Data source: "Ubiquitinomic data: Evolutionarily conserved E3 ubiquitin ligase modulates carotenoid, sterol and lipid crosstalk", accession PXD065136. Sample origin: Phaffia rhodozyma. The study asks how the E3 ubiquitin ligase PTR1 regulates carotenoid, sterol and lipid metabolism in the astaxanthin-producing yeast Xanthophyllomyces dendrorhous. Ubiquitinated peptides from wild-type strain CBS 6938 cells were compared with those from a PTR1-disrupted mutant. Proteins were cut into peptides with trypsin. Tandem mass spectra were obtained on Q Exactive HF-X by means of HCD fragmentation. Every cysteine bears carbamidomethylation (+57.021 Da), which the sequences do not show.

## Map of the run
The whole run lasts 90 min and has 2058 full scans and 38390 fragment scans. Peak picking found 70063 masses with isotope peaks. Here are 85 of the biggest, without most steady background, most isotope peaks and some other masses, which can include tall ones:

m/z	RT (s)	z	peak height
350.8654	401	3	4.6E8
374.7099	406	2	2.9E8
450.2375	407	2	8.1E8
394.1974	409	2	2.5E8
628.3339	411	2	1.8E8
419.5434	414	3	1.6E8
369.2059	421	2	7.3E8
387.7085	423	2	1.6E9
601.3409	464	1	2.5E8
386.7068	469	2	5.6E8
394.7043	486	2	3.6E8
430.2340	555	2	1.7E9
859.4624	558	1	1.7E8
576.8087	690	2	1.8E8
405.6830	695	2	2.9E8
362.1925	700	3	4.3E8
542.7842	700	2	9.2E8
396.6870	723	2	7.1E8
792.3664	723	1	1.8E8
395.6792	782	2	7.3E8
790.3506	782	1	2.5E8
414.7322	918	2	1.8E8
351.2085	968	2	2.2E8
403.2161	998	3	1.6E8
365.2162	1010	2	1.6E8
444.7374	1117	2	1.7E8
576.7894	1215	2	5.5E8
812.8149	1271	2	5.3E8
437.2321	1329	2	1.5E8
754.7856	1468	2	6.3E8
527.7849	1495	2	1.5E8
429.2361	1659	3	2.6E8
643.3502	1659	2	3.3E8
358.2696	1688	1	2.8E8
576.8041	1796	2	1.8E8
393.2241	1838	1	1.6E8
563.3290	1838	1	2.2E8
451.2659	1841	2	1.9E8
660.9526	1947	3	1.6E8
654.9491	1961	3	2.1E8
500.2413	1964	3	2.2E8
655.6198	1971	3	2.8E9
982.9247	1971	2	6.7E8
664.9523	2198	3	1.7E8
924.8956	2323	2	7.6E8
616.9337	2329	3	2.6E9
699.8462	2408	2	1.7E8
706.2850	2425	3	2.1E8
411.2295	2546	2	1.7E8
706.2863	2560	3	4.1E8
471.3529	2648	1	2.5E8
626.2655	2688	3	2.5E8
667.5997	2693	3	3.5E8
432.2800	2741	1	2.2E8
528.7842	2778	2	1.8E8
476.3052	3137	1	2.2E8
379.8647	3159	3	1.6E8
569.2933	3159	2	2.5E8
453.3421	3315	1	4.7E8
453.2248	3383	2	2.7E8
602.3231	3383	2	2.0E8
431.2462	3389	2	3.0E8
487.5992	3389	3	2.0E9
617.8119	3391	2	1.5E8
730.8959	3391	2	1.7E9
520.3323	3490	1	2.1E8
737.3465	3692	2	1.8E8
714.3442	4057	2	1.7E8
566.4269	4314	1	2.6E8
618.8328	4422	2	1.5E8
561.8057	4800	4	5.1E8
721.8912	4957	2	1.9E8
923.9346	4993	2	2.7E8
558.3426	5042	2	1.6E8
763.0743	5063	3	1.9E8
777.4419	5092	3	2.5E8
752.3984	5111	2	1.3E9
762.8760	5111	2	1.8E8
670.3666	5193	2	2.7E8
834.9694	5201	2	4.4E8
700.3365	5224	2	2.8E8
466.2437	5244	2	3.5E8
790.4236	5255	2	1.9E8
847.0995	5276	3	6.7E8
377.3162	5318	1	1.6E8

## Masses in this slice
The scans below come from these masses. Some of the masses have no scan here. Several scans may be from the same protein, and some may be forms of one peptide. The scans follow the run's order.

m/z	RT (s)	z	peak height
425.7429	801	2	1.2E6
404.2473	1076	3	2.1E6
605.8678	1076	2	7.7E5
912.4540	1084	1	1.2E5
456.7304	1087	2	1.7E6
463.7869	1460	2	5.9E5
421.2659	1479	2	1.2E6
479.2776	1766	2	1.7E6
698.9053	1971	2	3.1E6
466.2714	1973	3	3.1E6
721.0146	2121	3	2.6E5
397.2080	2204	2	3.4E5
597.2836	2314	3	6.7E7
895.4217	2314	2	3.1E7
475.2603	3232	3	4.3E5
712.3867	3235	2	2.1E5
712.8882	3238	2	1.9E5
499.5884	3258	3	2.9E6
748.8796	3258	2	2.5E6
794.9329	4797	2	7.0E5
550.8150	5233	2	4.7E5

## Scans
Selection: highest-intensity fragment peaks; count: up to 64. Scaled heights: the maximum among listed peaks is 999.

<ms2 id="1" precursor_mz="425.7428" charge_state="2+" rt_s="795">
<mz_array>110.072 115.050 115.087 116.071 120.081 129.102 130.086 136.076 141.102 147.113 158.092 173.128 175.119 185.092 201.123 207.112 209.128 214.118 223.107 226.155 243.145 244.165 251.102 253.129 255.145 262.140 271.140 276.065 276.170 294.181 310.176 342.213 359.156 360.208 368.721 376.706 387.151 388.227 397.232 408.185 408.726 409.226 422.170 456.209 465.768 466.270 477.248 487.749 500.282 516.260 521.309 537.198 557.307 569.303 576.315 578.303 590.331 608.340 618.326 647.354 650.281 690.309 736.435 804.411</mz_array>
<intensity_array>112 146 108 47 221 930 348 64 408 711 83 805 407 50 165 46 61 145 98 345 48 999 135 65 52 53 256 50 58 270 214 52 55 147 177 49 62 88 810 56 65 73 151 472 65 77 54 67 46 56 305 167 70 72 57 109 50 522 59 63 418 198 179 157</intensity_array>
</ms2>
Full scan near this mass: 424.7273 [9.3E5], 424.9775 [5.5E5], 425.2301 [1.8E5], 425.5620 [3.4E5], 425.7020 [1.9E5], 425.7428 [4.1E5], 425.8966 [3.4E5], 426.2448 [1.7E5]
Candidate: K(gg)SGGIFK
Estimated probability: 0.98
From: 60s ribosomal protein l2 l8 (A0A0F7SJP3, Phaffia rhodozyma)
Interpreted peaks: 120.081: Imm-F | 129.102: y1-H2O | 130.086: y1-NH3 | 147.113: y1 | 276.170: y2-H2O | 294.181: y2 | 521.309: y5 | 557.307: b5 | 590.331: y6-H2O | 608.340: y6

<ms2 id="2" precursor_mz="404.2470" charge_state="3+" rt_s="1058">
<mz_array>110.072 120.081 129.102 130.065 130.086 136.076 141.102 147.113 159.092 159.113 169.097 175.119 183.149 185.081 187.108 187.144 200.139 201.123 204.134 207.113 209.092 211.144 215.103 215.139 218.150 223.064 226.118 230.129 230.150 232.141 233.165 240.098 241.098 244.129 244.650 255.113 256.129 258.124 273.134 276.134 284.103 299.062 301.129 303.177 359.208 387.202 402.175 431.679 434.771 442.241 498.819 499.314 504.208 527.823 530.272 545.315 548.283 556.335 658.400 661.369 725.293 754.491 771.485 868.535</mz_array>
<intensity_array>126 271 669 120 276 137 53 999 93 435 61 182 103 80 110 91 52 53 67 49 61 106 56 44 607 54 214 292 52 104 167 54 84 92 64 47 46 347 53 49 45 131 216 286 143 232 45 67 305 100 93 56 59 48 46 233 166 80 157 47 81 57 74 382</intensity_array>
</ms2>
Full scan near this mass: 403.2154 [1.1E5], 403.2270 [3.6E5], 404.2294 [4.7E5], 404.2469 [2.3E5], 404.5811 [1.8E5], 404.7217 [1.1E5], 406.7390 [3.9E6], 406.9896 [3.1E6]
Candidate: VDKPLLK(gg)AGR
Estimated probability: 0.99
From: 60s ribosomal protein l2 l8 (A0A0F7SJP3, Phaffia rhodozyma)
Interpreted peaks: 175.119: y1 | 187.108: a2 | 215.103: b2 | 232.141: y2 | 303.177: y3 | 434.771: y7++ | 498.819: y8++ | 545.315: y4 | 556.335: y9++ | 658.400: y5 | 771.485: y6 | 868.535: y7

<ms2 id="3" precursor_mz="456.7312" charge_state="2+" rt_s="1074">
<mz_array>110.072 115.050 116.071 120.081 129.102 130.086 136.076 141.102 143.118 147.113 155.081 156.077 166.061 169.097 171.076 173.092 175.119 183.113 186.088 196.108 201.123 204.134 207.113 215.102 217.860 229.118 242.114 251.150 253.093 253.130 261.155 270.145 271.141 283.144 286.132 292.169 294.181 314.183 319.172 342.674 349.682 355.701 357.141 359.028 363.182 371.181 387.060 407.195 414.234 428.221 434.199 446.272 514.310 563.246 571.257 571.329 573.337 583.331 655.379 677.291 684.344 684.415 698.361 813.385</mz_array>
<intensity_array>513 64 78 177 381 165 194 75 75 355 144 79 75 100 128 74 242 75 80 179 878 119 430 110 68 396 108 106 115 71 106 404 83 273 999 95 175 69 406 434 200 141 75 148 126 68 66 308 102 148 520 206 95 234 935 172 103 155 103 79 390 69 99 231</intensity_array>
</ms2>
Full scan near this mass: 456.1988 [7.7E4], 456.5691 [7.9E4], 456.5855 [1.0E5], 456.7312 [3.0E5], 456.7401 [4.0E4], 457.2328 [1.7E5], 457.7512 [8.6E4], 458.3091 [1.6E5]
Candidate: DIIHDSGR
Estimated probability: 0.95
From: 60s ribosomal protein l2 l8 (A0A0F7SJP3, Phaffia rhodozyma)
Interpreted peaks: 110.072: Imm-H | 175.119: y1 | 201.123: a2 | 229.118: b2 | 251.150: IH internal | 253.093: HD internal | 286.132: y5++ | 319.172: y3 | 342.674: y6++ | 434.199: y4 | 571.257: y5 | 684.344: y6

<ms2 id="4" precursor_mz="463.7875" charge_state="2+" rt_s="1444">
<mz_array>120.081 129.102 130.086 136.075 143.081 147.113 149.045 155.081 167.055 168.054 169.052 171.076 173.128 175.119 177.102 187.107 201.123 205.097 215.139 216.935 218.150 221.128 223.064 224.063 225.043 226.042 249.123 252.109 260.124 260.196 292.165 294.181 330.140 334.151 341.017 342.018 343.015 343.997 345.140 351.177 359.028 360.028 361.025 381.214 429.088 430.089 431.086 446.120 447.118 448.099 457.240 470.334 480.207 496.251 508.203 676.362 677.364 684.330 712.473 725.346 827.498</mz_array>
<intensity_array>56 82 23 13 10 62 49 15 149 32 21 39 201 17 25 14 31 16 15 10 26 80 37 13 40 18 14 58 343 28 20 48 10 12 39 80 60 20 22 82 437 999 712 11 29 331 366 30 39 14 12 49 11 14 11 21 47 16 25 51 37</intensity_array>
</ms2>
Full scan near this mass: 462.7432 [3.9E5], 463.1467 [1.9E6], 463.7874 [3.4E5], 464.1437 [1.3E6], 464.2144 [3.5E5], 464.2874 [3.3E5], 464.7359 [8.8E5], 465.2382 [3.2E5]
Candidate: VDK(gg)PLLK
Estimated probability: 0.90
From: 60s ribosomal protein l2 l8 (A0A0F7SJP3, Phaffia rhodozyma)
Interpreted peaks: 129.102: y1-H2O | 130.086: y1-NH3 | 147.113: y1 | 187.107: a2 | 260.196: y2 | 457.240: b3 | 470.334: y4 | 712.473: y5 | 827.498: y6

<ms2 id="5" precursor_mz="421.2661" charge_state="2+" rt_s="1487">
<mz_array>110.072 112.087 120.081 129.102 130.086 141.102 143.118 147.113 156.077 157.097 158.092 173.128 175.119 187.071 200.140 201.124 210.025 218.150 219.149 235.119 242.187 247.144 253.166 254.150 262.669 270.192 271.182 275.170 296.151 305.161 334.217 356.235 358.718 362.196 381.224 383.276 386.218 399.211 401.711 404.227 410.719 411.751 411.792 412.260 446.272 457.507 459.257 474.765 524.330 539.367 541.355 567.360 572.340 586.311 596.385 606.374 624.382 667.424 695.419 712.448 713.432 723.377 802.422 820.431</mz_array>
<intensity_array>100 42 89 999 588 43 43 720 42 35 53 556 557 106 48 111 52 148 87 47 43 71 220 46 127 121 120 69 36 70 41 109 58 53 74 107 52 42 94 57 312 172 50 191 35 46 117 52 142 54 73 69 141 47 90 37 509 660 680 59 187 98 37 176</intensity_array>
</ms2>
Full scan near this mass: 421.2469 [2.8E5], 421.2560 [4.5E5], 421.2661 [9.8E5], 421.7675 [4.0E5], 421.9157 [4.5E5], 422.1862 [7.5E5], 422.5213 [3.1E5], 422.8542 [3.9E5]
Candidate: LRLPSGAK
Estimated probability: 0.99
From: 60s ribosomal protein l2 l8 (A0A0F7SJP3, Phaffia rhodozyma)
Interpreted peaks: 112.087: Imm-R-NH3 | 129.102: y1-H2O | 130.086: y1-NH3 | 147.113: y1 | 200.140: y2-H2O | 201.124: y2-NH3 | 218.150: y2 | 253.166: b2-NH3 | 270.192: b2 | 275.170: y3 | 383.276: b3 | 412.260: parent-H2O++ | 459.257: y5 | 539.367: a5 | 567.360: b5 | 572.340: y6 | 596.385: a6 | 606.374: b6-H2O | 624.382: b6 | 667.424: a7 | 695.419: b7

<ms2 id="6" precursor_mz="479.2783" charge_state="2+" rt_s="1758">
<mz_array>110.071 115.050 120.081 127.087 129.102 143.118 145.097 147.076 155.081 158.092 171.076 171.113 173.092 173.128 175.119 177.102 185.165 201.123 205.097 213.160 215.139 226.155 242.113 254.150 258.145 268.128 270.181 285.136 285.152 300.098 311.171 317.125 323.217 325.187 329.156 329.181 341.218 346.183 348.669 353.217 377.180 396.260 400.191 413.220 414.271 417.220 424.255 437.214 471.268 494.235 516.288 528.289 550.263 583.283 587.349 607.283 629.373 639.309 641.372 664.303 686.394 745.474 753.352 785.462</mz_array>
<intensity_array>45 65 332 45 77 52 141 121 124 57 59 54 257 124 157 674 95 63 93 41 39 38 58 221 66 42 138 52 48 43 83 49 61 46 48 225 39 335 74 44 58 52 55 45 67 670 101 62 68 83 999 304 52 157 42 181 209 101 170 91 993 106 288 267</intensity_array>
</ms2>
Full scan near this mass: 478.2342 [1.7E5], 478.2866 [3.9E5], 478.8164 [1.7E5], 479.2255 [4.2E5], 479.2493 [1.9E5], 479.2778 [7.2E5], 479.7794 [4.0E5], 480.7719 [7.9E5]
Candidate: ATVGIVAGGGR
Estimated probability: 0.99
From: 60s ribosomal protein l2 l8 (A0A0F7SJP3, Phaffia rhodozyma)
Interpreted peaks: 115.050: GG internal | 143.118: GI-CO internal | 145.097: a2 | 155.081: b2-H2O | 158.092: y1-NH3 | 171.113: GI internal | 173.092: b2 | 173.128: TV-CO internal | 175.119: y1 | 185.165: IV-CO internal | 201.123: TV internal | 213.160: IV internal | 254.150: b3-H2O | 258.145: TVG internal | 270.181: VGI internal | 311.171: b4-H2O | 329.156: y4-NH3 | 329.181: b4 | 341.218: GIVA internal | 346.183: y4 | 400.191: y5-NH3 | 417.220: y5 | 424.255: b5-H2O | 516.288: y6 | 629.373: y7 | 686.394: y8 | 785.462: y9

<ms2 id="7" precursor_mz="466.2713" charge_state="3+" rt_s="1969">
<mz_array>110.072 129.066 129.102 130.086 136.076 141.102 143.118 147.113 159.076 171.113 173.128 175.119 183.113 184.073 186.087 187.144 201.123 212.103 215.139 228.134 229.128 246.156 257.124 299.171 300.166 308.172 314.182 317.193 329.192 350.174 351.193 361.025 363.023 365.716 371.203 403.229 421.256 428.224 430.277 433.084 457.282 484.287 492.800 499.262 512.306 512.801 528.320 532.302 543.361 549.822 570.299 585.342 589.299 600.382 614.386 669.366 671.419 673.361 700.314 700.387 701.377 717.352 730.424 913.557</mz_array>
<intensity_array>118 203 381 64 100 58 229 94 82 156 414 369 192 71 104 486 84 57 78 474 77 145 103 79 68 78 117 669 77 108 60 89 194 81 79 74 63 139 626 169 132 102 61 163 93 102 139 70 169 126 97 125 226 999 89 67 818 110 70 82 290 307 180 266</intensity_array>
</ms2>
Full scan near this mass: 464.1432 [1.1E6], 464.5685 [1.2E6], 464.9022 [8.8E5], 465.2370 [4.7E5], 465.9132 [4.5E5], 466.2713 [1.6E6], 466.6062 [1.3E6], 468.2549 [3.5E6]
Candidate: GAVAGQK(gg)AGLIAAR
Estimated probability: 0.99
From: 60s ribosomal protein l2 l8 (A0A0F7SJP3, Phaffia rhodozyma)
Interpreted peaks: 129.066: b2 | 143.118: AV-CO internal | 171.113: AV internal | 175.119: y1 | 186.087: GQ internal | 228.134: b3 | 229.128: y2-NH3 | 246.156: y2 | 257.124: AGQ internal | 299.171: b4 | 300.166: y3-NH3 | 314.182: K(gg)A internal | 317.193: y3 | 371.203: QK(gg) internal | 428.224: GQK(gg) internal | 430.277: y4 | 457.282: y8++ | 484.287: K(gg)AGL internal | 499.262: AGQK(gg) internal | 512.801: y9-NH3++ | 532.302: b11-NH3++ | 543.361: y5 | 549.822: y10++ | 585.342: y11++ | 600.382: y6 | 671.419: y7 | 913.557: y8

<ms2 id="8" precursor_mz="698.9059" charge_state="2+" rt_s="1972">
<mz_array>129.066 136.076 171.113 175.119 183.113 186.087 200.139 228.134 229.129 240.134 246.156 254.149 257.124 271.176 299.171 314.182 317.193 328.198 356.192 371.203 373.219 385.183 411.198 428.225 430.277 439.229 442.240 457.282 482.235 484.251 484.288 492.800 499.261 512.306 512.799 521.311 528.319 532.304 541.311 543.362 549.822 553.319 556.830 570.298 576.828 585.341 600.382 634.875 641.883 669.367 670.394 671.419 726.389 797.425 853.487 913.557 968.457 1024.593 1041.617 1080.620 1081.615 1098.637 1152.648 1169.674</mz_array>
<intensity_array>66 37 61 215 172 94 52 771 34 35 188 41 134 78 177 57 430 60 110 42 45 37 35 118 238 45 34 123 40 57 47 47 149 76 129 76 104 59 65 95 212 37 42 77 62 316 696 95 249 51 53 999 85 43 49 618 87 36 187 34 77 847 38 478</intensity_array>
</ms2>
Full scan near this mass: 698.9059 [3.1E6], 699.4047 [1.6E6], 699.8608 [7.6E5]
The same neutral mass as scan 7, in a different charge state and at about the same time. Shared peaks include that scan's y4, y5, y6, y7, y8, y8++, y10++ and y11++.
Candidate: GAVAGQK(gg)AGLIAAR
Estimated probability: 0.99
From: 60s ribosomal protein l2 l8 (A0A0F7SJP3, Phaffia rhodozyma)
Interpreted peaks: 129.066: b2 | 171.113: AV internal | 175.119: y1 | 186.087: GQ internal | 200.139: a3 | 228.134: b3 | 229.129: y2-NH3 | 246.156: y2 | 257.124: AGQ internal | 271.176: a4 | 299.171: b4 | 314.182: K(gg)A internal | 317.193: y3 | 328.198: a5 | 356.192: b5 | 371.203: QK(gg) internal | 428.225: GQK(gg) internal | 430.277: y4 | 442.240: QK(gg)A internal | 457.282: y8++ | 484.251: b6 | 484.288: K(gg)AGL internal | 499.261: AGQK(gg) internal | 512.799: y9-NH3++ | 521.311: y9++ | 541.311: y10-NH3++ | 543.362: y5 | 549.822: y10++ | 576.828: y11-NH3++ | 585.341: y11++ | 600.382: y6 | 634.875: y12++ | 670.394: y13++ | 671.419: y7 | 726.389: b7 | 797.425: b8 | 913.557: y8 | 1024.593: y9-NH3 | 1041.617: y9 | 1080.620: b11 | 1081.615: y10-NH3 | 1098.637: y10 | 1152.648: y11-NH3 | 1169.674: y11

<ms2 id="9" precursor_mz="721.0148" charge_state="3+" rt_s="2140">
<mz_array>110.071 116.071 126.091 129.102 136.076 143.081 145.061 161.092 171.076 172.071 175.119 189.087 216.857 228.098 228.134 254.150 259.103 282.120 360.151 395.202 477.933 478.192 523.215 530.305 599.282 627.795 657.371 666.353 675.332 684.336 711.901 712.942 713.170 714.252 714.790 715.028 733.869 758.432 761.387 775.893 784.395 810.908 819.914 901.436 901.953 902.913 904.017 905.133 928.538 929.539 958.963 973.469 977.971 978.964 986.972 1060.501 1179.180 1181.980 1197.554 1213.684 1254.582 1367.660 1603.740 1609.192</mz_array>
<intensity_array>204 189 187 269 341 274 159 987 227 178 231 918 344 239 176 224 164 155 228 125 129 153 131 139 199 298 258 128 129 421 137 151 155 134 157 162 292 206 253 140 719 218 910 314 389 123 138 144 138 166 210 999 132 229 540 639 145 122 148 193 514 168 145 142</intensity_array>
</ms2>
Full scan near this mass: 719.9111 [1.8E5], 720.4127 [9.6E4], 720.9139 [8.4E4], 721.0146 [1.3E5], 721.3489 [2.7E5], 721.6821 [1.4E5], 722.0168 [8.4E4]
Candidate: TSGNYATVIGHSPDENK(gg)TR
Estimated probability: 0.99
From: 60s ribosomal protein l2 l8 (A0A0F7SJP3, Phaffia rhodozyma)
Interpreted peaks: 110.071: Imm-H | 136.076: Imm-Y | 145.061: SG internal | 161.092: a2 | 171.076: b2-H2O | 172.071: GN internal | 175.119: y1 | 189.087: b2 | 228.098: b3-H2O | 259.103: SGN internal | 282.120: GHS internal | 360.151: b4 | 395.202: IGHS internal | 523.215: b5 | 599.282: y9++ | 627.795: y10++ | 675.332: y11-H2O++ | 684.336: y11++ | 733.869: y12++ | 761.387: y5 | 784.395: y13++ | 810.908: y14-H2O++ | 819.914: y14++ | 901.436: y15++ | 973.469: y7 | 977.971: y17-H2O++ | 986.972: y17++ | 1060.501: y8 | 1197.554: y9 | 1254.582: y10 | 1367.660: y11

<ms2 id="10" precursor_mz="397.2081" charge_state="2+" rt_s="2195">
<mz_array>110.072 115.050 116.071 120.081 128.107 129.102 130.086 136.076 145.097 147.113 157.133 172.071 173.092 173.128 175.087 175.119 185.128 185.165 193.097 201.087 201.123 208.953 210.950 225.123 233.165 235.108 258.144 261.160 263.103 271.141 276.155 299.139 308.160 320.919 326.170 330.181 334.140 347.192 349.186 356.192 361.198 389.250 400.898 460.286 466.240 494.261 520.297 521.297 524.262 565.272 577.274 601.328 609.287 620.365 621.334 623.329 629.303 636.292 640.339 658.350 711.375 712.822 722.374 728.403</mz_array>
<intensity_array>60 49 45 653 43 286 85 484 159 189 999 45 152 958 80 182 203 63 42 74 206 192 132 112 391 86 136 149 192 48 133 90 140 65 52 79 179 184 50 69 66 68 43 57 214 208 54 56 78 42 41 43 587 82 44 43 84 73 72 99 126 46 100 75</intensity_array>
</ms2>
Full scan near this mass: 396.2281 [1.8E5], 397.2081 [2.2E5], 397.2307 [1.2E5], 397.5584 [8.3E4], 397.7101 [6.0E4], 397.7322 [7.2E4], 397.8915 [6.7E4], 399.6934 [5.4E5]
Candidate: ALDFAEK
Estimated probability: 0.99
From: 60s ribosomal protein l2 l8 (A0A0F7SJP3, Phaffia rhodozyma)
Interpreted peaks: 120.081: Imm-F | 129.102: y1-H2O | 130.086: y1-NH3 | 147.113: y1 | 157.133: a2 | 185.128: b2 | 258.144: y2-H2O | 276.155: y2 | 334.140: DFA internal | 347.192: y3 | 494.261: y4 | 609.287: y5 | 722.374: y6

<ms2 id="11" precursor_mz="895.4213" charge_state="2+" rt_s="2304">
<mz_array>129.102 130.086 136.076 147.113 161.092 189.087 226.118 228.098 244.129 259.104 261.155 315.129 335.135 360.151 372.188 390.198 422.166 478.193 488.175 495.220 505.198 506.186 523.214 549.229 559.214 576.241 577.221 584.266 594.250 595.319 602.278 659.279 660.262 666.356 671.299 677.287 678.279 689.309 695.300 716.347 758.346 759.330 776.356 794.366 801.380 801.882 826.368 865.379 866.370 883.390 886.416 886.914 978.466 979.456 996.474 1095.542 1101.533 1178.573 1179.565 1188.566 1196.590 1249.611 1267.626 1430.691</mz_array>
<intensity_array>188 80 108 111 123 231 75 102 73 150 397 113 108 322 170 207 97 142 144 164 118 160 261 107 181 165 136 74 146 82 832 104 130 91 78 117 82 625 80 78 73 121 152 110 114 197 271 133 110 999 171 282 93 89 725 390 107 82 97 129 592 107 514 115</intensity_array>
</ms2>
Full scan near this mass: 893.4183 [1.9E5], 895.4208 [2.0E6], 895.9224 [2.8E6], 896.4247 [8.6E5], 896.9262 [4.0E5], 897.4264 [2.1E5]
Compared with scan 9, the neutral mass is about 371.19 Da lighter. Recurring here: scan 9's b2, b4 and b5. Shifted by that mass: scan 9's y5 to 390.198 (y3 here), y7 to 602.278 (y5 here), y8 to 689.309 (y6 here), y9 to 826.368 (y7 here), y10 to 883.390 (y8 here).
Candidate: TSGNYATVIGHSPDENK
Estimated probability: 0.99
From: 60s ribosomal protein l2 l8 (A0A0F7SJP3, Phaffia rhodozyma)
Interpreted peaks: 129.102: y1-H2O | 130.086: y1-NH3 | 136.076: Imm-Y | 147.113: y1 | 161.092: a2 | 189.087: b2 | 228.098: b3-H2O | 244.129: y2-NH3 | 259.104: SGN internal | 261.155: y2 | 335.135: GNY internal | 360.151: b4 | 372.188: y3-H2O | 390.198: y3 | 422.166: SGNY internal | 495.220: a5 | 506.186: b5-NH3 | 523.214: b5 | 576.241: b6-H2O | 577.221: b6-NH3 | 584.266: y5-H2O | 594.250: b6 | 602.278: y5 | 671.299: y6-H2O | 677.287: b7-H2O | 678.279: b7-NH3 | 689.309: y6 | 695.300: b7 | 776.356: b8-H2O | 794.366: b8 | 801.380: y15++ | 801.882: y15++ isotope | 826.368: y7 | 865.379: y8-H2O | 866.370: y8-NH3 | 883.390: y8 | 886.416: parent-H2O++ | 886.914: parent-NH3++ | 978.466: y9-H2O | 979.456: y9-NH3 | 996.474: y9 | 1095.542: y10 | 1101.533: b11 | 1178.573: y11-H2O | 1179.565: y11-NH3 | 1188.566: b12 | 1196.590: y11 | 1249.611: y12-H2O | 1267.626: y12 | 1430.691: y13

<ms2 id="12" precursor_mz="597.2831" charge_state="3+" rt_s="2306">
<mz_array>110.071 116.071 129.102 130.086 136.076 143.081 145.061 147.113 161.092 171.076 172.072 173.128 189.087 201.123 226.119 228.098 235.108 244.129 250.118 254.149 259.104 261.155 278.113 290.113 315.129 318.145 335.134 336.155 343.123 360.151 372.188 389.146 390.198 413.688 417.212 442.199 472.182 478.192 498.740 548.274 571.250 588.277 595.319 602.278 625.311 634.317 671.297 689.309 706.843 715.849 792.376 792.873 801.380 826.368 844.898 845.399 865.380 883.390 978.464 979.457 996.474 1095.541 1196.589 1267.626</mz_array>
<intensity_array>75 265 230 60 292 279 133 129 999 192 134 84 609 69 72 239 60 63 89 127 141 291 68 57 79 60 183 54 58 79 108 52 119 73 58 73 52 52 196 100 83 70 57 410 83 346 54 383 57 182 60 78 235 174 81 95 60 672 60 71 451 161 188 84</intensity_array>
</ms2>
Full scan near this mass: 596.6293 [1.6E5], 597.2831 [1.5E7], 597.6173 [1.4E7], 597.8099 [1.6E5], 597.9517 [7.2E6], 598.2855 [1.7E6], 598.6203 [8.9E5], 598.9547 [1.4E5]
The same neutral mass as scan 11, at another charge and at about the same time. Recurring here: that scan's y6, y7, y8, y9, y10, y11, y12 and y15++.
Candidate: TSGNYATVIGHSPDENK
Estimated probability: 0.99
From: 60s ribosomal protein l2 l8 (A0A0F7SJP3, Phaffia rhodozyma)
Interpreted peaks: 110.071: Imm-H | 129.102: y1-H2O | 130.086: y1-NH3 | 136.076: Imm-Y | 145.061: SG internal | 147.113: y1 | 161.092: a2 | 171.076: b2-H2O | 172.072: GN internal | 173.128: TV-CO internal | 189.087: b2 | 201.123: TV internal | 228.098: b3-H2O | 235.108: YA internal | 244.129: y2-NH3 | 250.118: NY-CO internal | 259.104: SGN internal | 261.155: y2 | 278.113: NY internal | 335.134: GNY internal | 336.155: y6-H2O++ | 343.123: b4-NH3 | 360.151: b4 | 372.188: y3-H2O | 390.198: y3 | 413.688: y7++ | 442.199: y8++ | 498.740: y9++ | 548.274: y10++ | 602.278: y5 | 625.311: y12-H2O++ | 634.317: y12++ | 671.297: y6-H2O | 689.309: y6 | 706.843: y13-H2O++ | 715.849: y13++ | 792.376: y15-H2O++ | 792.873: y15-NH3++ | 801.380: y15++ | 826.368: y7 | 844.898: y16++ | 845.399: y16++ isotope | 865.380: y8-H2O | 883.390: y8 | 978.464: y9-H2O | 996.474: y9 | 1095.541: y10 | 1196.589: y11 | 1267.626: y12

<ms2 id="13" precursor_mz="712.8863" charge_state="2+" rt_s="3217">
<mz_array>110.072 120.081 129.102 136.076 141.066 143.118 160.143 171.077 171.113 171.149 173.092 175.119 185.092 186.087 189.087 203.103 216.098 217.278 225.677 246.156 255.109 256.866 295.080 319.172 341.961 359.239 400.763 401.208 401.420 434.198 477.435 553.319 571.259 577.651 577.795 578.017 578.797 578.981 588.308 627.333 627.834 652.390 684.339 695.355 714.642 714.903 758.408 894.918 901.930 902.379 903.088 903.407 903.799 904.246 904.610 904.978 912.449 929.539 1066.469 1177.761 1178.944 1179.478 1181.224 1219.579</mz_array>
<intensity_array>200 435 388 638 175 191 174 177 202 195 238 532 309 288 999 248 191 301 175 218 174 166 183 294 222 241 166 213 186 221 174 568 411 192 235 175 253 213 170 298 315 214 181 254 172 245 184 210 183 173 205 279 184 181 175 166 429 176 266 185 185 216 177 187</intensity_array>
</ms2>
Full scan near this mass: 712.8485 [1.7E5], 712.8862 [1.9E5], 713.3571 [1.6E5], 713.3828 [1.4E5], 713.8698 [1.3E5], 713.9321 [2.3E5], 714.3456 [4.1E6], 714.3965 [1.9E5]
Candidate: GIVK(gg)DIIHDSGR picked at isotope +1
Estimated probability: 0.99
From: 60s ribosomal protein l2 l8 (A0A0F7SJP3, Phaffia rhodozyma)
Interpreted peaks: 110.072: Imm-H | 143.118: a2 | 171.113: b2 | 175.119: y1 | 319.172: y3 | 434.198: y4 | 571.259: y5 | 577.795: y9++ | 588.308: b10-NH3++ | 627.333: y10++ | 627.834: y10++ isotope | 684.339: y6 | 912.449: y8

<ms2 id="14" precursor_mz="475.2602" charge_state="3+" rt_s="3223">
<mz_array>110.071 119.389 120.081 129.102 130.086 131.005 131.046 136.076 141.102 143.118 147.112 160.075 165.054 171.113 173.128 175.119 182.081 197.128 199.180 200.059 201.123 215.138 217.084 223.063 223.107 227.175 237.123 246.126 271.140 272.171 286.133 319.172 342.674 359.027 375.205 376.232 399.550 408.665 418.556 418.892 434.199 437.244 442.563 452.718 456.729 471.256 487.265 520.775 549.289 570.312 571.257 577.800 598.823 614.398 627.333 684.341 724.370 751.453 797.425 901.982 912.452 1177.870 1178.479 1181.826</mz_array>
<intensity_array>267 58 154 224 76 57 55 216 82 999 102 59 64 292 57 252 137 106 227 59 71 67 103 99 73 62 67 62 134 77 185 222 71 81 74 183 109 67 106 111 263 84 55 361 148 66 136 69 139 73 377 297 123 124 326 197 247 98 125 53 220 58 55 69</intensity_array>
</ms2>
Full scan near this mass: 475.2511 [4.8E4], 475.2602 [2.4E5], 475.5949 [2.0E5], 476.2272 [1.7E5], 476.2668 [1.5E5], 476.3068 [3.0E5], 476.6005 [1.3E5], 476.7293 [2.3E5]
Relative to scan 3, this peptide measures about 511.31 Da heavier. The peaks in common include that scan's y1, y3, y4, y5, y5++, y6 and y6++.
Candidate: GIVK(gg)DIIHDSGR
Estimated probability: 0.99
From: 60s ribosomal protein l2 l8 (A0A0F7SJP3, Phaffia rhodozyma)
Interpreted peaks: 110.071: Imm-H | 143.118: a2 | 171.113: b2 | 175.119: y1 | 199.180: II-CO internal | 227.175: II internal | 286.133: y5++ | 319.172: y3 | 342.674: y6++ | 418.556: y10+++ | 418.892: y10+++ isotope | 434.199: y4 | 456.729: y8++ | 471.256: K(gg)DI internal | 571.257: y5 | 577.800: y9++ | 627.333: y10++ | 684.341: y6 | 797.425: y7 | 912.452: y8

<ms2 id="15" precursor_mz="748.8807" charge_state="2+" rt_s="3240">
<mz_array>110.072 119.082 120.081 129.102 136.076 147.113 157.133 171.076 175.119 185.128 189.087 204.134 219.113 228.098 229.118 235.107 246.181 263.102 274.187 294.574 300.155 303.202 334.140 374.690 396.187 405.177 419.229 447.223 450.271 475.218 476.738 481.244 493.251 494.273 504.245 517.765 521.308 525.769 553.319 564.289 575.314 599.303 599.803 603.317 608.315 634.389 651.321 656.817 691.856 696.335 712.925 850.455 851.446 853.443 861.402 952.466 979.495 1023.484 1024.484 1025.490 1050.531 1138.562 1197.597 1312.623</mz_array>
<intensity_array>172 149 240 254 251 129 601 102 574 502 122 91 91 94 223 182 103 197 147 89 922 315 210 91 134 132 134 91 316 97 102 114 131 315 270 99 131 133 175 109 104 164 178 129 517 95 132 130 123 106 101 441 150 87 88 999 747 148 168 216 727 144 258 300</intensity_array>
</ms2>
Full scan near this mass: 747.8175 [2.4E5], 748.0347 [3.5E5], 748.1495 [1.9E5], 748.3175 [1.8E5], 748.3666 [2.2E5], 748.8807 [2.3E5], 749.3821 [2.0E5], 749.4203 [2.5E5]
Relative to scan 10, this peptide measures about 703.35 Da heavier. Recurring here: scan 10's b2. Moved by the same mass: scan 10's y1 to 850.455 (y6 here), y2 to 979.495 (y7 here), y3 to 1050.531 (y8 here), y4 to 1197.597 (y9 here), y5 to 1312.623 (y10 here).
Candidate: ALDFAEK(gg)NGYVR
Estimated probability: 0.99
From: 60s ribosomal protein l2 l8 (A0A0F7SJP3, Phaffia rhodozyma)
Interpreted peaks: 120.081: Imm-F | 136.076: Imm-Y | 157.133: a2 | 175.119: y1 | 185.128: b2 | 219.113: FA internal | 229.118: LD internal | 235.107: DF-CO internal | 263.102: DF internal | 274.187: y2 | 300.155: b3 | 334.140: DFA internal | 419.229: a4 | 447.223: b4 | 481.244: y7-H2O++ | 494.273: y4 | 525.769: y8++ | 599.303: y9++ | 599.803: y9++ isotope | 608.315: y5 | 656.817: y10++ | 850.455: y6 | 979.495: y7 | 1050.531: y8 | 1197.597: y9 | 1312.623: y10

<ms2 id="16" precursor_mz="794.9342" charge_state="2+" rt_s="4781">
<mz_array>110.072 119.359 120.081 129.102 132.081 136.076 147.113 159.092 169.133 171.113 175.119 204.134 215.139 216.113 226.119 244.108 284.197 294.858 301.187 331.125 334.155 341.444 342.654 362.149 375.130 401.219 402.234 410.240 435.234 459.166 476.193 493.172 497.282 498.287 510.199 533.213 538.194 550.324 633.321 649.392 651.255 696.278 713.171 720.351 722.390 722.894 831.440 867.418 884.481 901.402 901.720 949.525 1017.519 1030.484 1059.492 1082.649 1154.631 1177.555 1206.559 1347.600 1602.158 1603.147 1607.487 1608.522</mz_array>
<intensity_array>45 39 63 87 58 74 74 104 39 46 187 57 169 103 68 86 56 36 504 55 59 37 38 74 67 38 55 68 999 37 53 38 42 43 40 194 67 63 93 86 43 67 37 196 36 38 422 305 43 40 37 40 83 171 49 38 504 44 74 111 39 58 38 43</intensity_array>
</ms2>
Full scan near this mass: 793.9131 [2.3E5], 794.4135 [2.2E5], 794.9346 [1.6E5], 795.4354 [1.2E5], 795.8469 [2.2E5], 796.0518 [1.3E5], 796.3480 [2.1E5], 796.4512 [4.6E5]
Candidate: GAPLAQVVFRDPYR
Estimated probability: 0.80
From: 60s ribosomal protein l2 l8 (A0A0F7SJP3, Phaffia rhodozyma), if the peptide is right
Interpreted peaks: 120.081: Imm-F | 136.076: Imm-Y | 175.119: y1 | 226.119: b3 | 410.240: b5 | 435.234: y3 | 722.390: y12-NH3++ | 722.894: y12-NH3++ isotope | 1154.631: b11

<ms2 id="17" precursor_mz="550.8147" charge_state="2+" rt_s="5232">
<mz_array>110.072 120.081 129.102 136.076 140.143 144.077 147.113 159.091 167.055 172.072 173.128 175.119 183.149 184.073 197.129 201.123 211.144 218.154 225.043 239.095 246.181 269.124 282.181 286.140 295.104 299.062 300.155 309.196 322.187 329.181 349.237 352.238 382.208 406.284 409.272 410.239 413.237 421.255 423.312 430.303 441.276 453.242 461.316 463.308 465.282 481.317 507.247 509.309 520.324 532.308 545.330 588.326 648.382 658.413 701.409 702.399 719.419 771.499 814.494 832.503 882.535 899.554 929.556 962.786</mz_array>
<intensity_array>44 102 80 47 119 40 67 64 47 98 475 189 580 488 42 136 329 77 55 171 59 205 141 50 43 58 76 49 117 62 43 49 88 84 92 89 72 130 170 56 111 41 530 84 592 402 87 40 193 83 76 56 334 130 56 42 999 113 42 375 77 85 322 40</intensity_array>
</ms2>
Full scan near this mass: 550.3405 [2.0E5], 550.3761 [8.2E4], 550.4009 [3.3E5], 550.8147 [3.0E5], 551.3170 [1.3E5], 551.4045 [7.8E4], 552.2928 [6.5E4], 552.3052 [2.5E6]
Candidate: (carb)-GAPLAQVVFR
Estimated probability: 0.85
From: 60s ribosomal protein l2 l8 (A0A0F7SJP3, Phaffia rhodozyma)
Interpreted peaks: 120.081: Imm-F | 144.077: a2 | 172.072: b2 | 175.119: y1 | 269.124: b3 | 282.181: APL internal | 322.187: y2 | 382.208: b4 | 410.239: PLAQ internal | 421.255: y3 | 453.242: b5 | 465.282: y8++ | 509.309: PLAQV internal | 520.324: y4 | 648.382: y5 | 702.399: y6-NH3 | 719.419: y6 | 832.503: y7 | 929.556: y8

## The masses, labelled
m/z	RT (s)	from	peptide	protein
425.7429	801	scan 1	K(gg)SGGIFK	60s ribosomal protein l2 l8 (A0A0F7SJP3)
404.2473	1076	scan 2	VDKPLLK(gg)AGR	60s ribosomal protein l2 l8 (A0A0F7SJP3)
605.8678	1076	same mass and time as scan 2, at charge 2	VDKPLLK(gg)AGR	60s ribosomal protein l2 l8 (A0A0F7SJP3)
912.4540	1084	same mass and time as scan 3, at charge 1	DIIHDSGR	60s ribosomal protein l2 l8 (A0A0F7SJP3)
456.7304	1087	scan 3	DIIHDSGR	60s ribosomal protein l2 l8 (A0A0F7SJP3)
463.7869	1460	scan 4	VDK(gg)PLLK	60s ribosomal protein l2 l8 (A0A0F7SJP3)
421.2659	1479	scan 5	LRLPSGAK	60s ribosomal protein l2 l8 (A0A0F7SJP3)
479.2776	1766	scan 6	ATVGIVAGGGR	60s ribosomal protein l2 l8 (A0A0F7SJP3)
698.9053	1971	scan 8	GAVAGQK(gg)AGLIAAR	60s ribosomal protein l2 l8 (A0A0F7SJP3)
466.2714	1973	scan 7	GAVAGQK(gg)AGLIAAR	60s ribosomal protein l2 l8 (A0A0F7SJP3)
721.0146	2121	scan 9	TSGNYATVIGHSPDENK(gg)TR	60s ribosomal protein l2 l8 (A0A0F7SJP3)
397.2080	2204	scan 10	ALDFAEK	60s ribosomal protein l2 l8 (A0A0F7SJP3)
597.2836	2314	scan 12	TSGNYATVIGHSPDENK	60s ribosomal protein l2 l8 (A0A0F7SJP3)
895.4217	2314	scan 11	TSGNYATVIGHSPDENK	60s ribosomal protein l2 l8 (A0A0F7SJP3)
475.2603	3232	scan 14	GIVK(gg)DIIHDSGR	60s ribosomal protein l2 l8 (A0A0F7SJP3)
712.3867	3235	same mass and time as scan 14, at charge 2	GIVK(gg)DIIHDSGR	60s ribosomal protein l2 l8 (A0A0F7SJP3)
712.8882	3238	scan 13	GIVK(gg)DIIHDSGR picked at isotope +1	60s ribosomal protein l2 l8 (A0A0F7SJP3)
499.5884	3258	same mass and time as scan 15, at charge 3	ALDFAEK(gg)NGYVR	60s ribosomal protein l2 l8 (A0A0F7SJP3)
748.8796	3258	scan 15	ALDFAEK(gg)NGYVR	60s ribosomal protein l2 l8 (A0A0F7SJP3)
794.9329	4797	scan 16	GAPLAQVVFRDPYR (uncertain)	60s ribosomal protein l2 l8 (A0A0F7SJP3), if the peptide is right
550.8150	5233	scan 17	(carb)-GAPLAQVVFR	60s ribosomal protein l2 l8 (A0A0F7SJP3)

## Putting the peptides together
- Scans 1, 2, 3, 4, 5, 6, 7, 8, 9, 10, 11, 12, 13, 14, 15 and 17: 13 peptides of 60s ribosomal protein l2 l8 (A0A0F7SJP3, Phaffia rhodozyma). These scans cover residues 10-16, 30-63, 128-154, 163-183 and 227-240 of its 252 residues. Scan 16 may belong here too.